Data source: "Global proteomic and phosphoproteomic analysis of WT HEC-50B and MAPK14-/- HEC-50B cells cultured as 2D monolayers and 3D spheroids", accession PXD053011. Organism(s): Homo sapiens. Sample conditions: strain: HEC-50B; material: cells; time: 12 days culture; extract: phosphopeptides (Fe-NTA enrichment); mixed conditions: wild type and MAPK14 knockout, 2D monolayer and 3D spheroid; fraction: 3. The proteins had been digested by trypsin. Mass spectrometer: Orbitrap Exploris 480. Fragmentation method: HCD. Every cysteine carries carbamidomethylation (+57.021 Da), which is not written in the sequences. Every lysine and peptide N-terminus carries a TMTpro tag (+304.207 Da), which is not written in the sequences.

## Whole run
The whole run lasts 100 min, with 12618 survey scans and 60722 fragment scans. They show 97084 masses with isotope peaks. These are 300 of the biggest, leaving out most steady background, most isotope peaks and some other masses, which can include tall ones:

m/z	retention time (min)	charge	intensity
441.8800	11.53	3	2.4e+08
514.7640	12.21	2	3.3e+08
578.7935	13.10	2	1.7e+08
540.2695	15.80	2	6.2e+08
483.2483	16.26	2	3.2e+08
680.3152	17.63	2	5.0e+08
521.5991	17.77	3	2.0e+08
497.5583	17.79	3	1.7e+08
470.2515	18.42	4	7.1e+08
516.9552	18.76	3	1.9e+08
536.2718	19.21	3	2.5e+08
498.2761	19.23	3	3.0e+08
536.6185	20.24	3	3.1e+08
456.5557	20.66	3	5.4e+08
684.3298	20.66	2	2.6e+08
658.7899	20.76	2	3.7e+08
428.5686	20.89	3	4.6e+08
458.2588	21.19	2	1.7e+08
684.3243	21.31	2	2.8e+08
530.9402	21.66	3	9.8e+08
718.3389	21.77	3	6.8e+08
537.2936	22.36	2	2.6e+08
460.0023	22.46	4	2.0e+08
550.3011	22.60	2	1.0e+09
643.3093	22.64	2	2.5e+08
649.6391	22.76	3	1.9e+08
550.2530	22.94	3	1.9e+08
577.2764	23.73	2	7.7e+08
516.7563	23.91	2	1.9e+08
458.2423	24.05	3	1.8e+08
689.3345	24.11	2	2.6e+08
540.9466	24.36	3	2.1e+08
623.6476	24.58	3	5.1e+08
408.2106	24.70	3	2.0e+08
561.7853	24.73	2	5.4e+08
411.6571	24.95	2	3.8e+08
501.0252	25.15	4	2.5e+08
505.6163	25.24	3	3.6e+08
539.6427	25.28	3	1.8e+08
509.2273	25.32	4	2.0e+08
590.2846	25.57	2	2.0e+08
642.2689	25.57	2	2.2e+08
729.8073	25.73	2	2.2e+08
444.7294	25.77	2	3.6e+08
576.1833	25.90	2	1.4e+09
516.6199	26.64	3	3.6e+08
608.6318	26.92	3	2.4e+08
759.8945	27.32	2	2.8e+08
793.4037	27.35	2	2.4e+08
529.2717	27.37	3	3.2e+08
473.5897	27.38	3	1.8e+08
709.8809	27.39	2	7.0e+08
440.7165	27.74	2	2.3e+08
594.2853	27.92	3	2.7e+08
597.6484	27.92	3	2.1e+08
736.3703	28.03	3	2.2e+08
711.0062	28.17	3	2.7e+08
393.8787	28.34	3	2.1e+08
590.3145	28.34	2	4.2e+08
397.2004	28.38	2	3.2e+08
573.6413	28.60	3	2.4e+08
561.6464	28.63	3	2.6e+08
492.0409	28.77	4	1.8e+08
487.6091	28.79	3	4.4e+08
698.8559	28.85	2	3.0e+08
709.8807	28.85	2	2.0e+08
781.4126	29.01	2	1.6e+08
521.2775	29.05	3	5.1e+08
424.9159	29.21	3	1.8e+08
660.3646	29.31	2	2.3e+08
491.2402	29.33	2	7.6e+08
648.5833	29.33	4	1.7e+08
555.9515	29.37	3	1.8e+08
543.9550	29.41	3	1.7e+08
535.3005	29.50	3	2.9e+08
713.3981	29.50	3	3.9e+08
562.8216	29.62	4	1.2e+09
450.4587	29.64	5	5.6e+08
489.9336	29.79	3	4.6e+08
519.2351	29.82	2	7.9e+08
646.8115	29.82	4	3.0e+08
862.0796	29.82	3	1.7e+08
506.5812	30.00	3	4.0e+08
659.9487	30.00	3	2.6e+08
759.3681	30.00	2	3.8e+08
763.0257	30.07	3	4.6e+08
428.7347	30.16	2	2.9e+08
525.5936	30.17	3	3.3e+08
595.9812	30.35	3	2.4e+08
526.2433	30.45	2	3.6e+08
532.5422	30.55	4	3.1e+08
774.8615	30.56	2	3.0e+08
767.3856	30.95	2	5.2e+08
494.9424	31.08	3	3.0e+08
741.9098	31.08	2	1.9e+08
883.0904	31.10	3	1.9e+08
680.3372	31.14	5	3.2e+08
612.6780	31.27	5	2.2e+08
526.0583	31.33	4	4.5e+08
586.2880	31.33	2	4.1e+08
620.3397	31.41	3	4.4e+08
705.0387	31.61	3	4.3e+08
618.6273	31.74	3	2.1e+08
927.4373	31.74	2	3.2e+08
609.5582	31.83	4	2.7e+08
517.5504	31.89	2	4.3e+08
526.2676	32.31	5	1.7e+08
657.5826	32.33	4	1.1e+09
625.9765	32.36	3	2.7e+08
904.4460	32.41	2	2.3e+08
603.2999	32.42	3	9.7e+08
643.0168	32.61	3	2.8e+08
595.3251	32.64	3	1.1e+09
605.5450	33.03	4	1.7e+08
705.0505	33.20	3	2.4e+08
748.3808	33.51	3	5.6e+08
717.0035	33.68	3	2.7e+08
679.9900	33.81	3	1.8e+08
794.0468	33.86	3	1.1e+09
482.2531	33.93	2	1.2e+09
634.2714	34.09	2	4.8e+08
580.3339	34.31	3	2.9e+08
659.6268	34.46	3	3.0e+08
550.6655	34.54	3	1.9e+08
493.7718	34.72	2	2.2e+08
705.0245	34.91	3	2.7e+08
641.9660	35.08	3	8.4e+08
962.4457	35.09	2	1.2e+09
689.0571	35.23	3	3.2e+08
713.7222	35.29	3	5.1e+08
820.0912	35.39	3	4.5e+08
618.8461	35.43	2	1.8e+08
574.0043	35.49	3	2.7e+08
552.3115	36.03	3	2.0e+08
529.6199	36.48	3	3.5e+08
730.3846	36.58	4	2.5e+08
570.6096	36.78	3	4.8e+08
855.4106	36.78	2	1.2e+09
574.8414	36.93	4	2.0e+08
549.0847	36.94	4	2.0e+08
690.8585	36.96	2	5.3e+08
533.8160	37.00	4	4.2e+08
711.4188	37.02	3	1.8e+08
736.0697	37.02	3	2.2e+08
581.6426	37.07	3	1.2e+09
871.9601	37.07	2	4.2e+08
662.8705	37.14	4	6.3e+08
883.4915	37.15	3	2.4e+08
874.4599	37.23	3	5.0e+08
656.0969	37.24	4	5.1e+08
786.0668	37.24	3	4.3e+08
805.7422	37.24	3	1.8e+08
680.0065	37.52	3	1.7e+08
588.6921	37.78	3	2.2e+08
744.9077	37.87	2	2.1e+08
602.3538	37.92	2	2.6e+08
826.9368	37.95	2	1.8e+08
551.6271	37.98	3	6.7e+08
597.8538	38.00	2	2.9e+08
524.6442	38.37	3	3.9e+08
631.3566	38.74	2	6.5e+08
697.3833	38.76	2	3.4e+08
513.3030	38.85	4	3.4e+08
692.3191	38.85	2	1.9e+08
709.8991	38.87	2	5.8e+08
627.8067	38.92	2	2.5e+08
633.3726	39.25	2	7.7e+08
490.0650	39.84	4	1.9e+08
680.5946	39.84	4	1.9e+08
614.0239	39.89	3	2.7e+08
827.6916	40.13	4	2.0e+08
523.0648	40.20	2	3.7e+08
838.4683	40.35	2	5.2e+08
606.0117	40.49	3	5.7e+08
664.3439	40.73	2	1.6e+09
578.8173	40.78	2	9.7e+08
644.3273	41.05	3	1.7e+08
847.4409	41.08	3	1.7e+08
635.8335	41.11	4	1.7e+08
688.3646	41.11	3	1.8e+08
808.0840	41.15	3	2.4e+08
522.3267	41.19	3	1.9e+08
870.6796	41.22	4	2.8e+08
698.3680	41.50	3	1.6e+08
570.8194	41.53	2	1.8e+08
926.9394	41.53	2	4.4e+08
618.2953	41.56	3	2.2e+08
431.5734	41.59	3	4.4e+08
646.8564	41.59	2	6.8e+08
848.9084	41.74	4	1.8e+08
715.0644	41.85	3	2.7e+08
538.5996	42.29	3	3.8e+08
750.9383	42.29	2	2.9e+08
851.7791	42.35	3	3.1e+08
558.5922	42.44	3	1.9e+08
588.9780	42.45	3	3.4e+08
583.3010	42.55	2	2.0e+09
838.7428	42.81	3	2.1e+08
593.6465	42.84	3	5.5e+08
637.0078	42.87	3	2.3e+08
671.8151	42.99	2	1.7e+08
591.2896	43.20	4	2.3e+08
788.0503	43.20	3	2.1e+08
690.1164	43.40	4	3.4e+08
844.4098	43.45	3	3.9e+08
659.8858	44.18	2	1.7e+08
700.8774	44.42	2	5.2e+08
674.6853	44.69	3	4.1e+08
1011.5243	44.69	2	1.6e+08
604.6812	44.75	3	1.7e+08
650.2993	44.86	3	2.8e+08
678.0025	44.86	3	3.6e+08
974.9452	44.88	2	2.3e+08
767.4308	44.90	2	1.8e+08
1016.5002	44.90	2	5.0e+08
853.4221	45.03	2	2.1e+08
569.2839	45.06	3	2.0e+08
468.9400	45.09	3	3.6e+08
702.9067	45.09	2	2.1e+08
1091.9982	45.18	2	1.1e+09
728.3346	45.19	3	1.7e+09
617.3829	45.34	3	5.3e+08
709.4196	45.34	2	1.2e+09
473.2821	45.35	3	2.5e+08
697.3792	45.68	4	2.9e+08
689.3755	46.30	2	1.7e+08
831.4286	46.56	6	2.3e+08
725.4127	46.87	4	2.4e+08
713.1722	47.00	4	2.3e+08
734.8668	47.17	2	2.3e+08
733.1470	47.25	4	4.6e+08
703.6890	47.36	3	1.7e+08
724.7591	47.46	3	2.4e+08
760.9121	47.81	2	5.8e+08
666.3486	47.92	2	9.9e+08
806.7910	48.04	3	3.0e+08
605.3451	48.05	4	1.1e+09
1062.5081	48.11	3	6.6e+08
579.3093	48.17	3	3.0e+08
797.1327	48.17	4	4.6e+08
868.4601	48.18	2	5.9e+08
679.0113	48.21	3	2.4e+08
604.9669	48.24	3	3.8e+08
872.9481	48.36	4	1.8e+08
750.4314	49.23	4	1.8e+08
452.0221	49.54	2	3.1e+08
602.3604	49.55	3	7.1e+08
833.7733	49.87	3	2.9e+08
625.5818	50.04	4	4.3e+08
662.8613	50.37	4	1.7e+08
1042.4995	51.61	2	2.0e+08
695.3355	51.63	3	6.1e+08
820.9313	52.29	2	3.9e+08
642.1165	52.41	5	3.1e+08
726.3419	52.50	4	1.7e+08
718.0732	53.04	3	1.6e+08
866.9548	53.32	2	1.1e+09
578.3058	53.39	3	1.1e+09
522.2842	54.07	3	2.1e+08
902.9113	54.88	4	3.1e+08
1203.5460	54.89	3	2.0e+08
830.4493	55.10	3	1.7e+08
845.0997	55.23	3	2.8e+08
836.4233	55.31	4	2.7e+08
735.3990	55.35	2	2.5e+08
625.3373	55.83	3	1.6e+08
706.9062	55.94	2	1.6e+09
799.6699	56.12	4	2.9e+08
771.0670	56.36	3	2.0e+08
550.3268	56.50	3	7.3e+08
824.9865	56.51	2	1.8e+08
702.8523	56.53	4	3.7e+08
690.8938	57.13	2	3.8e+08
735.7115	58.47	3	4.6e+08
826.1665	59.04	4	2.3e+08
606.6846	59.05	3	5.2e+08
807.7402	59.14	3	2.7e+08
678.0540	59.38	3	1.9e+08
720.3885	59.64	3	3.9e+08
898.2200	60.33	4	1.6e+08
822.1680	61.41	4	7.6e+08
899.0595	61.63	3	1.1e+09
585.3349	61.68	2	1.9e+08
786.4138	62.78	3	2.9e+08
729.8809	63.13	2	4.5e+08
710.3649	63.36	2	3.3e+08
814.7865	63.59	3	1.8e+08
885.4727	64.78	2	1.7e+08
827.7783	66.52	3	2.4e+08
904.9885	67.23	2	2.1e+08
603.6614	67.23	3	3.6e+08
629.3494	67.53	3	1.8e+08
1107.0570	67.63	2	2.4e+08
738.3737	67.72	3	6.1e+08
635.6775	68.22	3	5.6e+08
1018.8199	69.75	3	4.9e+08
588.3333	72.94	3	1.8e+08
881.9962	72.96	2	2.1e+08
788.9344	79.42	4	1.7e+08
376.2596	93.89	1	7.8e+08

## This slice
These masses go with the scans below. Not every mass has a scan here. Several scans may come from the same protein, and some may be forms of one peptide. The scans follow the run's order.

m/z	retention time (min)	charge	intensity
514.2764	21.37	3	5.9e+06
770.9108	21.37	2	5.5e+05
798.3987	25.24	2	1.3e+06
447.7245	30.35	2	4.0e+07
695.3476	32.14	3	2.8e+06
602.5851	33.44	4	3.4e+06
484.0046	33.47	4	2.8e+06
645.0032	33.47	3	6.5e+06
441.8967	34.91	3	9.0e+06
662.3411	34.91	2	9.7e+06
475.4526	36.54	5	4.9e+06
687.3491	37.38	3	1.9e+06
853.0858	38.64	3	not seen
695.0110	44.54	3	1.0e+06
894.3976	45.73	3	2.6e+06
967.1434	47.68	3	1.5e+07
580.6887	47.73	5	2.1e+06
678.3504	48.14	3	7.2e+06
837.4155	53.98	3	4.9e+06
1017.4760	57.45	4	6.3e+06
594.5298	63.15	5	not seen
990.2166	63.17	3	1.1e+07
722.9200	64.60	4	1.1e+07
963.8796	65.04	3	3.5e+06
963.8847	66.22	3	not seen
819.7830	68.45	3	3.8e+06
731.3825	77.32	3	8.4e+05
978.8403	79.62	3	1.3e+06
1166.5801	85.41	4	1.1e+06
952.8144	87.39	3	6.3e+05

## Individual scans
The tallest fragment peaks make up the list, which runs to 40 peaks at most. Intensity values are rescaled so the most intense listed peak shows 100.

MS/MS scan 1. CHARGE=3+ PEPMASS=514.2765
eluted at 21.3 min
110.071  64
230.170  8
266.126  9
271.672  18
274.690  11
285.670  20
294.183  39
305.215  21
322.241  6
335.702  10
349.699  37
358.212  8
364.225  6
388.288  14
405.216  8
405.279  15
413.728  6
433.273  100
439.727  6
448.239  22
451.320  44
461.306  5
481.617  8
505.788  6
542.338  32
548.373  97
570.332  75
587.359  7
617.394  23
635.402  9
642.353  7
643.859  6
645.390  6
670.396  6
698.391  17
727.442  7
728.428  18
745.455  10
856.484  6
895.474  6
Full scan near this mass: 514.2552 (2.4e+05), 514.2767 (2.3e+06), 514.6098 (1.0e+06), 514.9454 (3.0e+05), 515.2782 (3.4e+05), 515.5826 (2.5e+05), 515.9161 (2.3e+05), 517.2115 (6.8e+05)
Fragment annotation:
451.320: y1 +K
548.373: y2 +P
274.690: y2++
433.273: b1 +Q
570.332: b2 +H
285.670: b2++
698.391: b3 +Q
349.699: b3++
413.728: b4++ +Q
617.394: y3-H3PO4
745.455: y4-H3PO4
505.788: y6-H3PO4++
405.216: b4-NH3++
895.474: b5-H3PO4
448.239: b5-H3PO4++
405.279: a1
542.338: a2
670.396: a3
481.617: prec-H3PO4+++
266.126: internal-HQ
110.071: H immonium
305.215: whole tag
Peptide matches:
1. QHQQS(ph)PK, probability 99%

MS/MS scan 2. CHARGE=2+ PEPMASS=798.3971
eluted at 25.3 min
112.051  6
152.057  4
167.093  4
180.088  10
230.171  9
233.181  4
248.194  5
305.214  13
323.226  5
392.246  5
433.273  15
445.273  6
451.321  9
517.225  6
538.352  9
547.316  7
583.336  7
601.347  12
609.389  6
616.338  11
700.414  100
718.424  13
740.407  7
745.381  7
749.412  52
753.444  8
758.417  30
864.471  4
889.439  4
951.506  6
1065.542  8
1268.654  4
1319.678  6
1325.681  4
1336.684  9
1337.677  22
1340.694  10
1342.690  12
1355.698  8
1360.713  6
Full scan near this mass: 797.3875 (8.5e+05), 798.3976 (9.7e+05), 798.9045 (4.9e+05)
Fragment annotation:
451.321: y1 +K
538.352: y2 +S
609.389: y3 +A
753.444: y5 +GS
433.273: b1 +Q
547.316: b2 +N
864.471: y6-H2O
951.506: y7-H3PO4
1065.542: y8-H3PO4
616.338: b3-H3PO4
745.381: b4-H3PO4
889.439: b6-H3PO4
749.412: prec-H3PO4++
305.214: whole tag
Peptide matches:
1. QNS(ph)EGSASK, probability 98%

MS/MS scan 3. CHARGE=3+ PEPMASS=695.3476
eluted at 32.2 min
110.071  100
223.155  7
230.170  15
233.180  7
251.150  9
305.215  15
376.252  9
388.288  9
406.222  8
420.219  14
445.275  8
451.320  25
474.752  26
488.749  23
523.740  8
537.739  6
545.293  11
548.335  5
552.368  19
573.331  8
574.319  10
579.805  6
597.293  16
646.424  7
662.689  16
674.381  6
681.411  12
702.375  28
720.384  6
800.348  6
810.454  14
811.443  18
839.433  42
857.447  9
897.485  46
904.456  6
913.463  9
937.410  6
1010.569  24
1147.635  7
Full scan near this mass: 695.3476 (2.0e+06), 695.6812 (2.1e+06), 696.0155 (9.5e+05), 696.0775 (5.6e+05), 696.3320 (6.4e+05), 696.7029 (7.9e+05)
Fragment annotation:
451.320: y1 +K
552.368: y2 +T
681.411: y3 +E
810.454: y4 +E
897.485: y5 +S
1010.569: y6 +L
1147.635: y7 +H
574.319: y7++
376.252: b1 +A
800.348: b4 +S(ph)QE
937.410: b5 +H
537.739: b6++ +H
445.275: b2-H3PO4
573.331: b3-H3PO4
702.375: b4-H3PO4
839.433: b5-H3PO4
420.219: b5-H3PO4++
488.749: b6-H3PO4++
545.293: b7-H3PO4++
662.689: prec-H3PO4+++
223.155: internal-HL-CO
251.150: internal-HL
110.071: H immonium
305.215: whole tag
Peptide matches:
1. AS(ph)QEHHLSEETK, probability 99%

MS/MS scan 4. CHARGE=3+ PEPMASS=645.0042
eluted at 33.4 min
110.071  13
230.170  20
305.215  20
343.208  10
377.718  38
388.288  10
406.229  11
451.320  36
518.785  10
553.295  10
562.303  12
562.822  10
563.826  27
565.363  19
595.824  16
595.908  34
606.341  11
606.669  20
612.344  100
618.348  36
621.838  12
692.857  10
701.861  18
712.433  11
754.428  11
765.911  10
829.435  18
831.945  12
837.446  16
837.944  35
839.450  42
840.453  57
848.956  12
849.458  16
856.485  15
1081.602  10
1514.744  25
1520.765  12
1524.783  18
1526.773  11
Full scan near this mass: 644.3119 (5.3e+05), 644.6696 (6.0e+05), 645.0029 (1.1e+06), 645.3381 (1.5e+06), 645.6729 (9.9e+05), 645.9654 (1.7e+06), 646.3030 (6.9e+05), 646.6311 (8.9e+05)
Fragment annotation:
451.320: y1 +K
565.363: y2 +N
712.433: y3 +F
856.485: y5 +GS
1081.602: y8 +GPA
343.208: b3++ +RSH
754.428: b4-H3PO4
377.718: b4-H3PO4++
406.229: b5-H3PO4++
518.785: b8-H3PO4++
562.303: b9-H3PO4++
692.857: b11-H3PO4++
612.344: prec-H3PO4+++
110.071: H immonium
305.215: whole tag
Peptide matches:
1. RSHS(ph)GPAGSFNK, probability 95%

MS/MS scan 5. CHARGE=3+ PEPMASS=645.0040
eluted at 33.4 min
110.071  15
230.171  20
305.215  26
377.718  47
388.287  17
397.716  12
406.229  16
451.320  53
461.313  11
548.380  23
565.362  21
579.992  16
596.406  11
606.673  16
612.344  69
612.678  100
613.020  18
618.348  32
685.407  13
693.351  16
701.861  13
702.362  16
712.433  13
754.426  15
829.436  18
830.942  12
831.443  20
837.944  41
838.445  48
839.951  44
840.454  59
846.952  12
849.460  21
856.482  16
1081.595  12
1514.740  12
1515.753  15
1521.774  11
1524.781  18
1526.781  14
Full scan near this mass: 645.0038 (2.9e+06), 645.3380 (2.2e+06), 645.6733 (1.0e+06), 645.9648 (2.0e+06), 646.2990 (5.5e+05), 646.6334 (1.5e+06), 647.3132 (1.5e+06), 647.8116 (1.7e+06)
The same precursor as scan 4 and at about the same time. The peaks in common include that scan's y1, y2, y3, y5 and y8.
Fragment annotation:
451.320: y1 +K
565.362: y2 +N
712.433: y3 +F
856.482: y5 +GS
1081.595: y8 +GPA
461.313: b1 +R
685.407: b3 +SH
754.426: b4-H3PO4
377.718: b4-H3PO4++
406.229: b5-H3PO4++
612.344: prec-H3PO4+++
110.071: H immonium
305.215: whole tag
612.678: prec-H3PO4+++ 13C
Peptide matches:
1. RSHS(ph)GPAGSFNK, probability 98%

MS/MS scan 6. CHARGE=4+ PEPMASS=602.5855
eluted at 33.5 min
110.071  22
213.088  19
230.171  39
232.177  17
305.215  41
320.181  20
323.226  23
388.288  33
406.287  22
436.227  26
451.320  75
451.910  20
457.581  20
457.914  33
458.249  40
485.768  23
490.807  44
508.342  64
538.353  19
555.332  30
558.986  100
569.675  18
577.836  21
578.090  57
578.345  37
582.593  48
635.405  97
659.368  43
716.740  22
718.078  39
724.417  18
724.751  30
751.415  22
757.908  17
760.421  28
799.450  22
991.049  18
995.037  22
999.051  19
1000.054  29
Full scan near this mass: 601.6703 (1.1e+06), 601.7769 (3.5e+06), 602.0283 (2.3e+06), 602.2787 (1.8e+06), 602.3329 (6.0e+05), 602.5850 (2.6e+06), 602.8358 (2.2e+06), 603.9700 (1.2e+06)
Fragment annotation:
451.320: y1 +K
538.353: y2 +S
635.405: y3 +P
995.037: y12++
490.807: b3++ +NKE
578.090: prec-H3PO4++++
305.215: whole tag
578.345: prec-H3PO4++++ 13C
Peptide matches:
1. NKEPGVERSS(ph)PSK, probability 70%
2. NKEPGVERS(ph)SPSK, probability 15%
The peaks do not settle the modification site.

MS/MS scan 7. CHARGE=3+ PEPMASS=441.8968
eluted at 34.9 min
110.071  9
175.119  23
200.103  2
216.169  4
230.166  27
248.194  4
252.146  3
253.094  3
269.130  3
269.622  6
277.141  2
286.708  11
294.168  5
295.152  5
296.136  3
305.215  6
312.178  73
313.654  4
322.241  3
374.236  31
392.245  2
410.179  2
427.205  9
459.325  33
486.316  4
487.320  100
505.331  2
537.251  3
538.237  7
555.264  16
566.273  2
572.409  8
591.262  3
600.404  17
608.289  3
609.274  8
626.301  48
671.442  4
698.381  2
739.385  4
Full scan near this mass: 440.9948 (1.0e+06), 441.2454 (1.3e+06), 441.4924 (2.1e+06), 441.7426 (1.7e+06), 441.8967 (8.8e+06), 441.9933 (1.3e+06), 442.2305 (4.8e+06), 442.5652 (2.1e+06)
Fragment annotation:
175.119: y1 +R
312.178: y2 +H
427.205: y3 +D
555.264: y4 +Q
626.301: y5 +A
313.654: y5++
739.385: y6 +I
698.381: b3 +S(ph)LI
294.168: y2-H2O
295.152: y2-NH3
410.179: y3-NH3
537.251: y4-H2O
538.237: y4-NH3
269.130: y4-H2O++
269.622: y4-NH3++
608.289: y5-H2O
609.274: y5-NH3
487.320: b2-H3PO4
600.404: b3-H3PO4
671.442: b4-H3PO4
200.103: internal-AQ
253.094: internal-DH
110.071: H immonium
305.215: whole tag
Peptide matches:
1. S(ph)LIAQDHR, probability 99%

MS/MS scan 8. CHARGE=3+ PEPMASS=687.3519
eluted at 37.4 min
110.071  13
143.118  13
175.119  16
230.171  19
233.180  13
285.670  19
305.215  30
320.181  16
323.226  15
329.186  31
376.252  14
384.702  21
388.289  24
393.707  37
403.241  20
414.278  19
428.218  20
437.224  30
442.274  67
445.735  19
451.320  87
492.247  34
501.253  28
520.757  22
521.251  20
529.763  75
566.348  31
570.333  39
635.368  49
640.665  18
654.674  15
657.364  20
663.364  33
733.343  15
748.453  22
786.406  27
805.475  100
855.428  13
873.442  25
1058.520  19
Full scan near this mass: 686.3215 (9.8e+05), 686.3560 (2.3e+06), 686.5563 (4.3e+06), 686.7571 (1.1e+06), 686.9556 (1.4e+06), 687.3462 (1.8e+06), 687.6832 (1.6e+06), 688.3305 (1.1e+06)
Fragment annotation:
451.320: y1 +K
566.348: y2 +D
733.343: y3 +S(ph)
442.274: b1 +H
570.333: b2 +Q
285.670: b2++
657.364: b3 +S
329.186: b3++
786.406: b4 +E
393.707: b4++
873.442: b5 +S
437.224: b5++
501.253: b6++ +Q
1058.520: b7 +G
529.763: b7++
635.368: y3-H3PO4
748.453: y4-H3PO4
805.475: y5-H3PO4
403.241: y5-H3PO4++
320.181: b3-H2O++
384.702: b4-H2O++
855.428: b5-H2O
428.218: b5-H2O++
492.247: b6-H2O++
520.757: b7-H2O++
521.251: b7-NH3++
414.278: a1
110.071: H immonium
305.215: whole tag
Peptide matches:
1. HQSESQGVGLS(ph)DK, probability 99%

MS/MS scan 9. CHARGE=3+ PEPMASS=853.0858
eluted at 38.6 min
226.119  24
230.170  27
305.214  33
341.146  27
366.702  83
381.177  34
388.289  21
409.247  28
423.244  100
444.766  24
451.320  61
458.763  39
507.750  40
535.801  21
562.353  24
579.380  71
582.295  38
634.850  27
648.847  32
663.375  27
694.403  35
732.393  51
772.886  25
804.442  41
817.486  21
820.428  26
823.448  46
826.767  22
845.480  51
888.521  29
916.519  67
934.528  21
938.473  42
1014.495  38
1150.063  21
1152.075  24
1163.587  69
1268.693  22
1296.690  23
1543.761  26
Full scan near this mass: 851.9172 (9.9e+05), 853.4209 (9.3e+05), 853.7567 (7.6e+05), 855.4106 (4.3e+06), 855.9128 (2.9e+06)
Fragment annotation:
451.320: y1 +K
579.380: y2 +Q
694.403: y3 +D
823.448: y4 +E
938.473: y5 +D
1163.587: y7 +PQ
582.295: y7++
1543.761: y11
663.375: b3 +SRD
1014.495: b6 +S(ph)LA
507.750: b6++
562.353: y2-NH3
732.393: b4-H3PO4
366.702: b4-H3PO4++
845.480: b5-H3PO4
423.244: b5-H3PO4++
916.519: b6-H3PO4
458.763: b6-H3PO4++
535.801: b8-H3PO4++
1296.690: b10-H3PO4
648.847: b10-H3PO4++
820.428: prec-H3PO4+++
226.119: internal-PQ
341.146: internal-PQD
381.177: internal-PGPE
305.214: whole tag
Peptide matches:
1. SRDS(ph)LAPGPEPQDEDQK, probability 98%

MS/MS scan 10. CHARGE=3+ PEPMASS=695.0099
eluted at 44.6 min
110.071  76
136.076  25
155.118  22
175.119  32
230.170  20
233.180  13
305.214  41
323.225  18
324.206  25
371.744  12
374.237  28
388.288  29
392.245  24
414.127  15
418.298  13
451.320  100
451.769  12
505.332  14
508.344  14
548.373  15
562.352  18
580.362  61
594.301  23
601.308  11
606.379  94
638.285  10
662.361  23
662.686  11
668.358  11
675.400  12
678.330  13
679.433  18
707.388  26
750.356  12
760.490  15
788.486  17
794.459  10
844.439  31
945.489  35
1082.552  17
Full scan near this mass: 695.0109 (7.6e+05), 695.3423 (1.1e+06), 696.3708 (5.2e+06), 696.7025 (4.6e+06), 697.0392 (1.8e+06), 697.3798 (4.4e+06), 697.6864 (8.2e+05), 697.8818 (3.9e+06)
Fragment annotation:
175.119: y1 +R
594.301: y5
707.388: y6 +L
844.439: y7 +H
945.489: y8 +T
1082.552: y9 +H
392.245: b1 +S
638.285: b3-H2O
110.071: H immonium
136.076: Y immonium
305.214: whole tag
Peptide matches:
1. SPS(ph)PFTHTHLAQGYR, probability 50%
2. S(ph)PSPFTHTHLAQGYR, probability 40%
The peaks do not settle the modification site.

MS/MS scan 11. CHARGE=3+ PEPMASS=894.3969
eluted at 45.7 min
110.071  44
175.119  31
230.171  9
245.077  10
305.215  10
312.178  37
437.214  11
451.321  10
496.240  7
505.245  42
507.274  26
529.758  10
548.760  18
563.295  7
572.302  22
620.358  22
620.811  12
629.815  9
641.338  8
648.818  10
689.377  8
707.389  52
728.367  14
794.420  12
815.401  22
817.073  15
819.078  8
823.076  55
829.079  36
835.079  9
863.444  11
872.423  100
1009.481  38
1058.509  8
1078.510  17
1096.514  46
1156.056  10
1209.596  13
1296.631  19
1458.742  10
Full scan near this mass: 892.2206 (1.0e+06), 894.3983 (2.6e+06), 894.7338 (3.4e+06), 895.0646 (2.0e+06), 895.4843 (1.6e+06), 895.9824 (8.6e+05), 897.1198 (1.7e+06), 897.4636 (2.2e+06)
Fragment annotation:
175.119: y1 +R
312.178: y2 +H
641.338: y5 +SLE
728.367: y6 +S
815.401: y7 +S
872.423: y8 +G
1009.481: y9 +H
505.245: y9++
1096.514: y10 +S
548.760: y10++
1209.596: y11 +L
1296.631: y12 +S
648.818: y12++
507.274: b2 +SD
620.358: b3 +L
707.389: b4 +S
794.420: b5 +S
496.240: y9-H2O++
1078.510: y10-H2O
689.377: b4-H2O
863.444: b6-H3PO4
110.071: H immonium
305.215: whole tag
Peptide matches:
1. SDLSSS(ph)S(ph)GSLSLSHGSSSLEHR, probability 40%
2. SDLSSS(ph)SGS(ph)LSLSHGSSSLEHR, probability 30%
3. SDLSSSS(ph)GS(ph)LSLSHGSSSLEHR, probability 20%
The peaks do not settle the modification site.

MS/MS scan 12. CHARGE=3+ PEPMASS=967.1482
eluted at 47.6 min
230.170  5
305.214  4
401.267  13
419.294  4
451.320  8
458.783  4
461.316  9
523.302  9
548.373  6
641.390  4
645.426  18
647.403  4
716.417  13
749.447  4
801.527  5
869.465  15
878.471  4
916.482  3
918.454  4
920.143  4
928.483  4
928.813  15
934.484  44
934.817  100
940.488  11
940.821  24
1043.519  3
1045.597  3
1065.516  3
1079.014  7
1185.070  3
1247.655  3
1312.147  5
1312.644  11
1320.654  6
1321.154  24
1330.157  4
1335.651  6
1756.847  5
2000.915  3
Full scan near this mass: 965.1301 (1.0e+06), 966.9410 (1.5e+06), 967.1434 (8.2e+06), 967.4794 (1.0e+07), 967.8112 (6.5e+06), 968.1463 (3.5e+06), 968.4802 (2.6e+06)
Fragment annotation:
451.320: y1 +K
548.373: y2 +P
645.426: y3 +P
801.527: y4 +R
401.267: y4++
458.783: y5++ +D
1045.597: y6 +E
523.302: y6++
1247.655: y8 +SD
1043.519: y16++
461.316: b1 +R
716.417: b3-H3PO4
1756.847: b13-H3PO4
2000.915: b15-H3PO4
1079.014: b16-H3PO4++
934.484: prec-H3PO4+++
305.214: whole tag
934.817: prec-H3PO4+++ 13C
Peptide matches:
1. RWS(ph)AEVTSSTYSDEDRPPK, probability 75%

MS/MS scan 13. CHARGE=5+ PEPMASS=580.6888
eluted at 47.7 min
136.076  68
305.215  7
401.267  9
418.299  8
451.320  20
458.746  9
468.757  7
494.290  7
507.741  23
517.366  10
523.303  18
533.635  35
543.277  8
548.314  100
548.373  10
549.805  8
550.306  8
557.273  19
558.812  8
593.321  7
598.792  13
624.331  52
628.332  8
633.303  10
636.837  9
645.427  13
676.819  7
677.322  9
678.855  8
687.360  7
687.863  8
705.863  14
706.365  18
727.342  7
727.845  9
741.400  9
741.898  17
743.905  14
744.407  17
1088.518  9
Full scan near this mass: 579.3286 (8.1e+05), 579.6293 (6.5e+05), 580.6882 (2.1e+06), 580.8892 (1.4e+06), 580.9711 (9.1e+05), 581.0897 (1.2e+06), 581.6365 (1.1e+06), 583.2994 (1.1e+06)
Fragment annotation:
451.320: y1 +K
548.373: y2 +P
645.427: y3 +P
401.267: y4++ +R
523.303: y6++ +ED
624.331: y8++ +SD
705.863: y9++ +Y
507.741: b5++
557.273: b6++ +V
558.812: b7-H3PO4++
598.792: b7-H2O++
136.076: Y immonium
305.215: whole tag
706.365: y9++ 13C
Peptide matches:
1. RWS(ph)AEVTSSTYSDEDRPPK, probability 99%

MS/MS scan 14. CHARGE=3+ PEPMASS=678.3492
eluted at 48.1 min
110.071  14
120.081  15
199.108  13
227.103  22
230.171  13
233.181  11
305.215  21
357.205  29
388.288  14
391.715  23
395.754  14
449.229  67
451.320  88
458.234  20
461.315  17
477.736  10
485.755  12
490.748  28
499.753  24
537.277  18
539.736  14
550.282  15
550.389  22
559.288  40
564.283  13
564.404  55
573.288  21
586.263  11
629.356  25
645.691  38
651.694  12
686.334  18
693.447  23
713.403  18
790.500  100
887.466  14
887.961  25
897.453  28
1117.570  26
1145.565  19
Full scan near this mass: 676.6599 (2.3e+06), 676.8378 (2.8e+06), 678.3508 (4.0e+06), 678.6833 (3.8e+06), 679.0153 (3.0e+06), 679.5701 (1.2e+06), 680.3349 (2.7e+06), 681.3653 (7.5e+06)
Fragment annotation:
451.320: y1 +K
564.404: y2 +L
693.447: y3 +E
790.500: y4 +P
395.754: y4++
461.315: b1 +R
713.403: b3 +HD
357.205: b3++
391.715: b4-H3PO4++
897.453: b5-H3PO4
449.229: b5-H3PO4++
499.753: b6-H3PO4++
539.736: b6-H2O++
1145.565: b7-H3PO4
573.288: b7-H3PO4++
686.334: b9-H3PO4++
645.691: prec-H3PO4+++
199.108: internal-PE-CO
227.103: internal-PE
110.071: H immonium
120.081: F immonium
305.215: whole tag
Peptide matches:
1. RHDS(ph)DTFPELK, probability 98%

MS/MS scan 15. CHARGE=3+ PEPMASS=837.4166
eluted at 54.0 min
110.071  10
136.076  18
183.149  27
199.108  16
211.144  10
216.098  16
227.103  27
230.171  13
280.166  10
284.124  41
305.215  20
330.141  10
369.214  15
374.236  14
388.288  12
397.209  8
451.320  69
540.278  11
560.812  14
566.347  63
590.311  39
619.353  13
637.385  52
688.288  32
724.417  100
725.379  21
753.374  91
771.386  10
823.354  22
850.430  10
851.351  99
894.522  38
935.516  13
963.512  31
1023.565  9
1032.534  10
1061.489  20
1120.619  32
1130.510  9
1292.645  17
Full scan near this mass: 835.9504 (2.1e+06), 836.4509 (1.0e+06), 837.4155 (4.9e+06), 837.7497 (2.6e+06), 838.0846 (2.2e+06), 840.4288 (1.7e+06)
Fragment annotation:
451.320: y1 +K
566.347: y2 +D
637.385: y3 +A
724.417: y4 +S
894.522: y6 +GL
1023.565: y7 +E
1120.619: y8 +P
560.812: y8++
725.379: y11++ +SQN
688.288: b3 +S(ph)SE
851.351: b4 +Y
1061.489: b6 +PI
590.311: b3-H3PO4
753.374: b4-H3PO4
850.430: b5-H3PO4
963.512: b6-H3PO4
1130.510: b7-H2O
1292.645: b9-H3PO4
823.354: a4
183.149: internal-PI-CO
199.108: internal-PE-CO
211.144: internal-PI
216.098: internal-SQ
227.103: internal-PE
284.124: internal-PEG
330.141: internal-SQN
397.209: internal-PEGL
540.278: internal-PISQN
136.076: Y immonium
305.215: whole tag
Peptide matches:
1. S(ph)SEYPISQNPEGLSADK, probability 70%
2. SS(ph)EYPISQNPEGLSADK, probability 25%
The peaks do not settle the modification site.

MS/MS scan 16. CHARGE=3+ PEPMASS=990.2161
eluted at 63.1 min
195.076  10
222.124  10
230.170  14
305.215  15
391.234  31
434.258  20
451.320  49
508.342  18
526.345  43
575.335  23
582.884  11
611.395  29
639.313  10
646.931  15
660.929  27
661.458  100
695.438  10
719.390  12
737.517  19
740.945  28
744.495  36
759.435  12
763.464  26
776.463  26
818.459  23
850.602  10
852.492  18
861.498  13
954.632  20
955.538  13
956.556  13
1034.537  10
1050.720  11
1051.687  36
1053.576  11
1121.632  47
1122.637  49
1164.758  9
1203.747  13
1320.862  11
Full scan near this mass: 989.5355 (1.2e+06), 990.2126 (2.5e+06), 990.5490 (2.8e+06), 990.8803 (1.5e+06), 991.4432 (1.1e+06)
Fragment annotation:
451.320: y1 +K
661.458: y3 +PI
575.335: y7++
737.517: b1 +K
850.602: b2 +L
1050.720: b4 +TV
1164.758: b5 +N
582.884: b5++
611.395: b6++ +G
1320.862: b7 +V
660.929: b7++
740.945: b8++ +C
776.463: b9++ +A
744.495: y4-H3PO4
954.632: y6-H3PO4
1051.687: y7-H3PO4
526.345: y7-H3PO4++
861.498: b11-H3PO4++
305.215: whole tag
Peptide matches:
1. KLTVNGVCAST(ph)PPLT(ph)PIK, probability 70%
2. KLTVNGVCAS(ph)TPPLT(ph)PIK, probability 25%
The peaks do not settle the modification site.

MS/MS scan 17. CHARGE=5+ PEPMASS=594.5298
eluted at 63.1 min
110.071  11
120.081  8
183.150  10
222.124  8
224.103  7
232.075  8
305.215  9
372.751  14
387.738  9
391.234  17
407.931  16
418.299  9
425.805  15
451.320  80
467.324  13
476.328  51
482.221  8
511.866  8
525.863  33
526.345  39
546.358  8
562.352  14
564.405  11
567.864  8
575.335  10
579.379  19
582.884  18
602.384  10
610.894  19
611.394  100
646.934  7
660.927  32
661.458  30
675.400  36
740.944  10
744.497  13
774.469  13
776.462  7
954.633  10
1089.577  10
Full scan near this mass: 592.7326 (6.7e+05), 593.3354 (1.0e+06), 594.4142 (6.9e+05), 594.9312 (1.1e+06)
Fragment annotation:
451.320: y1 +K
564.405: y2 +I
661.458: y3 +P
575.335: y7++
425.805: b2++ +KL
476.328: b3++ +T
525.863: b4++ +V
582.884: b5++ +N
611.394: b6++ +G
660.927: b7++ +V
740.944: b8++ +C
776.462: b9++ +A
744.497: y4-H3PO4
372.751: y4-H3PO4++
954.633: y6-H3PO4
526.345: y7-H3PO4++
467.324: b3-H2O++
602.384: b6-H2O++
232.075: internal-CA
305.215: whole tag
Peptide matches:
1. KLTVNGVCAST(ph)PPLT(ph)PIK, probability 75%
2. KLTVNGVCAS(ph)TPPLT(ph)PIK, probability 20%
The peaks do not settle the modification site.

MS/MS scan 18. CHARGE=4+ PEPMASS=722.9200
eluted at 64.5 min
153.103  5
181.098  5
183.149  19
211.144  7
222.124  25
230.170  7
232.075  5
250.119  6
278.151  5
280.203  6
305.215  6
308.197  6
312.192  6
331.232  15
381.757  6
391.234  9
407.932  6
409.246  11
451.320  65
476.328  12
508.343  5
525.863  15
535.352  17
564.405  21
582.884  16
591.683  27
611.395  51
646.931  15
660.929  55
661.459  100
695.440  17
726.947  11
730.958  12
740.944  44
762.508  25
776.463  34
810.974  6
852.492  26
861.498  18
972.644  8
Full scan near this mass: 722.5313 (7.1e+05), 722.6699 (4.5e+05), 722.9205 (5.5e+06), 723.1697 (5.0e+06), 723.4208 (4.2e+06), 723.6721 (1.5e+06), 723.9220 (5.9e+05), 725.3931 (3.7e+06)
Fragment annotation:
451.320: y1 +K
564.405: y2 +I
661.459: y3 +P
331.232: y3++
762.508: y4 +T
381.757: y4++
972.644: y6 +PL
535.352: y7++ +P
476.328: b3++ +KLT
525.863: b4++ +V
582.884: b5++ +N
611.395: b6++ +G
660.929: b7++ +V
740.944: b8++ +C
776.463: b9++ +A
810.974: b10-H3PO4++
861.498: b11-H3PO4++
183.149: internal-PL-CO
211.144: internal-PL
232.075: internal-CA
308.197: internal-PPL
312.192: internal-PLT
409.246: internal-TPPL
305.215: whole tag
Peptide matches:
1. KLTVNGVCAS(ph)TPPLTPIK, probability 60%
2. KLTVNGVCAST(ph)PPLTPIK, probability 35%
The peaks do not settle the modification site.

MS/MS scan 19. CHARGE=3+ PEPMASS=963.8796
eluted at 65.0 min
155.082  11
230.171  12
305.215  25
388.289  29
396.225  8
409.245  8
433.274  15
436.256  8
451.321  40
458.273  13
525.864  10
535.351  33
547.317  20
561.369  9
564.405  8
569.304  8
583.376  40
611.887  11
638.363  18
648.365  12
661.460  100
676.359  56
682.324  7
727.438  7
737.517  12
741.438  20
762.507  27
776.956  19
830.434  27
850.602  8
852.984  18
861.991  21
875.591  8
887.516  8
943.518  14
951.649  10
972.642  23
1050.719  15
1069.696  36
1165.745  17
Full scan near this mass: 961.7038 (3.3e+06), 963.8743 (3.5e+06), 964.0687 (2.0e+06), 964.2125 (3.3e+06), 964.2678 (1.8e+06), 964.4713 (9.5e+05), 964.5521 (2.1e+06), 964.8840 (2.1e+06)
Fragment annotation:
451.321: y1 +K
564.405: y2 +I
661.460: y3 +P
762.507: y4 +T
875.591: y5 +L
972.642: y6 +P
1069.696: y7 +P
535.351: y7++
737.517: b1 +K
850.602: b2 +L
951.649: b3 +T
1050.719: b4 +V
525.864: b4++
1165.745: b5 +N(deam)
583.376: b5++
611.887: b6++ +G
741.438: b8++ +VC
776.956: b9++ +A
861.991: b11-H3PO4++
409.245: internal-TPPL
305.215: whole tag
Peptide matches:
1. KLTVN(deam)GVCAS(ph)TPPLTPIK, probability 90%

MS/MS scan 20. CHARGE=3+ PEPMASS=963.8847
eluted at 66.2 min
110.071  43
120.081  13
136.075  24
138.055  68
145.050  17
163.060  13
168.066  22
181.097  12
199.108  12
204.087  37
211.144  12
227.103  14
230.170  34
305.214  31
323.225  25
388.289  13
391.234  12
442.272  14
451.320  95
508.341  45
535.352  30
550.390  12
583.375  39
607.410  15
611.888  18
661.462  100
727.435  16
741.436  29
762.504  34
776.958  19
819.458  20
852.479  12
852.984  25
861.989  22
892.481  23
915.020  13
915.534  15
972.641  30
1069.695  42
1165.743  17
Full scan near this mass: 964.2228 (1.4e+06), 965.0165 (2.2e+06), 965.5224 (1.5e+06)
The same precursor as scan 19. The peaks in common include that scan's b8++, b9++, y1, y3, y4, y6, y7 and y7++.
Fragment annotation:
451.320: y1 +K
661.462: y3 +PI
762.504: y4 +T
972.641: y6 +PL
1069.695: y7 +P
535.352: y7++
1165.743: b5
583.375: b5++
611.888: b6++ +G
741.436: b8++ +VC
776.958: b9++ +A
861.989: b11-H3PO4++
181.097: internal-TP-H2O
199.108: internal-TP
211.144: internal-PL
305.214: whole tag
Peptide matches:
1. KLTVN(deam)GVCAS(ph)TPPLTPIK, probability 70%

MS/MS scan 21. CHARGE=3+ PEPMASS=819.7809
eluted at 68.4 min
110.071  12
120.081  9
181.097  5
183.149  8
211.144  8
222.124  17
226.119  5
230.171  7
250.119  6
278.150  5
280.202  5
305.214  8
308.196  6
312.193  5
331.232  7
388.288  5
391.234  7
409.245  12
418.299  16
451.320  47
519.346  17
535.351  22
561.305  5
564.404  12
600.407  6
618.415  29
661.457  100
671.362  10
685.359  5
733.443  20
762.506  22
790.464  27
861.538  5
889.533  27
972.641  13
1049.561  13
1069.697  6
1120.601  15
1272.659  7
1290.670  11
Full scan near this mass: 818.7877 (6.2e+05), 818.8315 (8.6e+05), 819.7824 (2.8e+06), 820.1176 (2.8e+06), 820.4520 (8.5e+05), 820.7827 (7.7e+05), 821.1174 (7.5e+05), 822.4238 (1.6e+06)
Against scan 19, the neutral mass is about 432.30 Da lighter. Recurring here: that scan's y1, y2, y3, y4, y6, y7 and y7++. Moved by the same mass: that scan's b2 to 418.299 (b1 here), b3 to 519.346 (b2 here), b4 to 618.415 (b3 here), b5 to 733.443 (b4 here).
Fragment annotation:
451.320: y1 +K
564.404: y2 +I
661.457: y3 +P
331.232: y3++
762.506: y4 +T
972.641: y6 +PL
1069.697: y7 +P
535.351: y7++
418.299: b1 +L
519.346: b2 +T
618.415: b3 +V
733.443: b4 +N(deam)
790.464: b5 +G
889.533: b6 +V
1049.561: b7 +C
1120.601: b8 +A
600.407: b3-H2O
1290.670: b10-H3PO4
861.538: a6
183.149: internal-PL-CO
211.144: internal-PL
308.196: internal-PPL
312.193: internal-PLT
409.245: internal-TPPL
305.214: whole tag
Peptide matches:
1. LTVN(deam)GVCAS(ph)TPPLTPIK, probability 90%

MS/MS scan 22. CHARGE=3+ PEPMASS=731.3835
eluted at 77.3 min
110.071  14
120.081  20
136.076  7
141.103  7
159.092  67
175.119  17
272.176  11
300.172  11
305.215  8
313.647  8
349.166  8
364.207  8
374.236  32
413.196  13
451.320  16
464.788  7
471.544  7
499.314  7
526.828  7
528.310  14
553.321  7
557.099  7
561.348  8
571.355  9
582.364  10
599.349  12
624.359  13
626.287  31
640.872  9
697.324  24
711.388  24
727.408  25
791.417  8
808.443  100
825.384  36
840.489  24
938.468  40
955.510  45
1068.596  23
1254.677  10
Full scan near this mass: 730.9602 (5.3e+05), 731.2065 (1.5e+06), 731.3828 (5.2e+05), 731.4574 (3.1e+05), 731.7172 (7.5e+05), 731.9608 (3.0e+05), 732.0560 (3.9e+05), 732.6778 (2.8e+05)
Fragment annotation:
175.119: y1 +R
553.321: y5
624.359: y6 +A
711.388: y7 +S
808.443: y8 +P
955.510: y9 +F
1068.596: y10 +L
1254.677: y11 +W
626.287: b3 +S(ph)PG
697.324: b4 +A
825.384: b5 +Q
938.468: b6 +L
791.417: y8-NH3
528.310: b3-H3PO4
599.349: b4-H3PO4
727.408: b5-H3PO4
840.489: b6-H3PO4
272.176: internal-LW-CO
300.172: internal-LW
110.071: H immonium
120.081: F immonium
159.092: W immonium
305.215: whole tag
Peptide matches:
1. S(ph)PGAQLWLFPSAAGLHR, probability 99%

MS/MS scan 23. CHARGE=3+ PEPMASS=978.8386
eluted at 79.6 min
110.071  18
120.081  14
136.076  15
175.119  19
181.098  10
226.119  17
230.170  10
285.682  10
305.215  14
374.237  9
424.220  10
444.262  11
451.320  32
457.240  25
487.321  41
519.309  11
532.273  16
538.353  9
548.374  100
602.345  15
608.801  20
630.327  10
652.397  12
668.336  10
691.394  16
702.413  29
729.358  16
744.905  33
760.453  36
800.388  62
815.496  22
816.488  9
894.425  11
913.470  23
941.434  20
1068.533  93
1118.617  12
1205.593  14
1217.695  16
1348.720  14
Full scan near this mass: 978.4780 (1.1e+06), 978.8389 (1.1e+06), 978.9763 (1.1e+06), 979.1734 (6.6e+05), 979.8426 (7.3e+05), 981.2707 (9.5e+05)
Fragment annotation:
451.320: y1 +K
548.374: y2 +P
760.453: y4 +PD
744.905: y11++
487.321: b2-H3PO4
1118.617: b8-H3PO4
1217.695: b9-H3PO4
1348.720: b10-H3PO4
424.220: internal-PPTQ
120.081: F immonium
136.076: Y immonium
305.215: whole tag
Peptide matches:
1. S(ph)LPSYLNGVMPPTQSFAPDPK, probability 85%

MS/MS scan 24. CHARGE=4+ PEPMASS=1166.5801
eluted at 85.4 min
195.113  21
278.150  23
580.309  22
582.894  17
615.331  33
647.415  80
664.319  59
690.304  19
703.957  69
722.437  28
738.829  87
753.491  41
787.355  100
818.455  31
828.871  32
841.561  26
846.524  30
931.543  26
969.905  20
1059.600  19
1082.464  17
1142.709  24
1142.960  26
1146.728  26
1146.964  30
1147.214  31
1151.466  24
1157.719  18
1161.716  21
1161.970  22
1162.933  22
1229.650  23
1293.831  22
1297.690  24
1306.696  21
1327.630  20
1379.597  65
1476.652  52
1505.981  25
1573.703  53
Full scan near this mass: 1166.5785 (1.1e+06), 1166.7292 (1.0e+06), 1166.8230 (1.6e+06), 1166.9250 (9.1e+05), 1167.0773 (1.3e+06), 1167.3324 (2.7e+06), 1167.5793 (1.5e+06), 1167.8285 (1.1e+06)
Fragment annotation:
580.309: y4
1082.464: y8
1379.597: y11 +PAE
690.304: y11++
1476.652: y12 +P
738.829: y12++
1573.703: y13 +P
787.355: y13++
969.905: y16++ +PST(ph)
841.561: b5
582.894: b8++ +PLL
1293.831: b9 +E
647.415: b9++
703.957: b10++ +L
1505.981: b11 +V
753.491: b11++
846.524: b13++ +GE
1306.696: b23++
828.871: y14-H3PO4++
1297.690: b23-H2O++
195.113: internal-PP
Peptide matches:
1. RPAVLPLLELVGESGNNTSTDGSLPST(ph)PPPAEEEEDELYR, probability 60%
2. RPAVLPLLELVGESGNNTSTDGSLPS(ph)TPPPAEEEEDELYR, probability 10%
The peaks do not settle the modification site.

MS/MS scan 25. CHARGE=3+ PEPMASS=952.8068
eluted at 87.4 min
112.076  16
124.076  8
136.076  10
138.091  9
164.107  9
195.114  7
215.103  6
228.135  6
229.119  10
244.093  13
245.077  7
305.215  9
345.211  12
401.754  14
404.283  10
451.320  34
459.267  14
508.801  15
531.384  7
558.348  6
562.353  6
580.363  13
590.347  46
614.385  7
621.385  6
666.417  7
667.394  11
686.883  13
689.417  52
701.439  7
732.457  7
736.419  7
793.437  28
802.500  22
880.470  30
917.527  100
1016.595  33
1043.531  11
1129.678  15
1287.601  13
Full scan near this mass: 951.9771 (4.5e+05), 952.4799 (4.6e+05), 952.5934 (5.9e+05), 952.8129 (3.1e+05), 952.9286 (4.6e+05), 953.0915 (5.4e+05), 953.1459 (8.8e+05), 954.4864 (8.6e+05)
Fragment annotation:
451.320: y1 +K
580.363: y2 +E
667.394: y3 +S
404.283: b1 +V
590.347: b3 +AD
689.417: b4 +V
802.500: b5 +L
917.527: b6 +D
1016.595: b7 +V
1129.678: b8 +L
736.419: y4-H3PO4
793.437: y5-H3PO4
880.470: y6-H3PO4
1043.531: y7-H3PO4
1287.601: y9-H3PO4
562.353: a3
215.103: internal-DV
228.135: internal-LN
229.119: internal-LD
244.093: internal-NE
245.077: internal-DE
136.076: Y immonium
305.215: whole tag
Peptide matches:
1. VADVLDVLNEVDEYSGS(ph)SEK, probability 85%
2. VADVLDVLNEVDEYS(ph)GSSEK, probability 5%
3. VADVLDVLNEVDEYSGSS(ph)EK, probability 5%
The peaks do not settle the modification site.

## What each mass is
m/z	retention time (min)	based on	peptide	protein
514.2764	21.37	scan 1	QHQQS(ph)PK	EMSY
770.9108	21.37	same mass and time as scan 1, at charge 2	QHQQS(ph)PK	EMSY
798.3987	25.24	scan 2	QNS(ph)EGSASK	ERRFI1
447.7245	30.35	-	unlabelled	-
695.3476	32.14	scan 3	AS(ph)QEHHLSEETK	BRCA1
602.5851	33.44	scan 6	NKEPGVERSS(ph)PSK (site uncertain)	BRCA1
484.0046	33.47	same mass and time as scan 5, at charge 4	RSHS(ph)GPAGSFNK	ERRFI1
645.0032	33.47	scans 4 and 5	RSHS(ph)GPAGSFNK	ERRFI1
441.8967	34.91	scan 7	S(ph)LIAQDHR	ARHGEF10
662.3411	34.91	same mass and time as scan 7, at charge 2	S(ph)LIAQDHR	ARHGEF10
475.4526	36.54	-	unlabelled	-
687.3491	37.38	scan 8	HQSESQGVGLS(ph)DK	BRCA1
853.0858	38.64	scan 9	SRDS(ph)LAPGPEPQDEDQK	ARHGEF10
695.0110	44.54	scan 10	SPS(ph)PFTHTHLAQGYR (site uncertain)	BRCA1
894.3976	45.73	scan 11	SDLSSS(ph)S(ph)GSLSLSHGSSSLEHR (site uncertain)	ARHGEF10
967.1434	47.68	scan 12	RWS(ph)AEVTSSTYSDEDRPPK (uncertain)	ERRFI1, if the peptide is right
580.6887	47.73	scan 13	RWS(ph)AEVTSSTYSDEDRPPK	ERRFI1
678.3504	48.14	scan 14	RHDS(ph)DTFPELK	BRCA1
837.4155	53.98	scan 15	S(ph)SEYPISQNPEGLSADK (site uncertain)	BRCA1
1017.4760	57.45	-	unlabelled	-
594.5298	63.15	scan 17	KLTVNGVCAST(ph)PPLT(ph)PIK (site uncertain)	ERRFI1
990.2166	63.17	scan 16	KLTVNGVCAST(ph)PPLT(ph)PIK (site uncertain)	ERRFI1
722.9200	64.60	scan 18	KLTVNGVCAS(ph)TPPLTPIK (site uncertain)	ERRFI1
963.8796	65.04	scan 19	KLTVN(deam)GVCAS(ph)TPPLTPIK	ERRFI1
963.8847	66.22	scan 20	KLTVN(deam)GVCAS(ph)TPPLTPIK (uncertain)	ERRFI1, if the peptide is right
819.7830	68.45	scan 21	LTVN(deam)GVCAS(ph)TPPLTPIK	ERRFI1
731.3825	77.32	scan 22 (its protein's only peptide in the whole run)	S(ph)PGAQLWLFPSAAGLHR	HERC5 (rests on one peptide)
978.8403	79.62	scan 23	S(ph)LPSYLNGVMPPTQSFAPDPK	ERRFI1
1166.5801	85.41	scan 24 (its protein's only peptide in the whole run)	RPAVLPLLELVGESGNNTSTDGSLPST(ph)PPPAEEEEDELYR (uncertain)	MCL1, if the peptide is right (rests on one peptide)
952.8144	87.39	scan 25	VADVLDVLNEVDEYSGS(ph)SEK (site uncertain)	BRCA1

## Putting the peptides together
- Scans 2, 4, 5, 13, 16, 17, 18, 19, 21 and 23: 6 peptides of ERBB receptor feedback inhibitor 1 (ERRFI1, Q9UJM3). These scans cover residues 117-134, 248-259, 300-318, 337-357 and 367-375 of its 462 residues. Scans 12 and 20 may belong here too.
- Scans 3, 6, 8, 10, 14, 15 and 25: 7 peptides of Breast cancer type 1 susceptibility protein (BRCA1, P38398). These scans cover residues 409-428, 691-701, 1189-1203, 1279-1290, 1326-1338, 1460-1476 and 1488-1500 of its 1863 residues.
- Scans 7, 9 and 11: 3 peptides of Rho guanine nucleotide exchange factor 10 (ARHGEF10, O15013). These scans cover residues 379-386, 1229-1245 and 1279-1300 of its 1369 residues.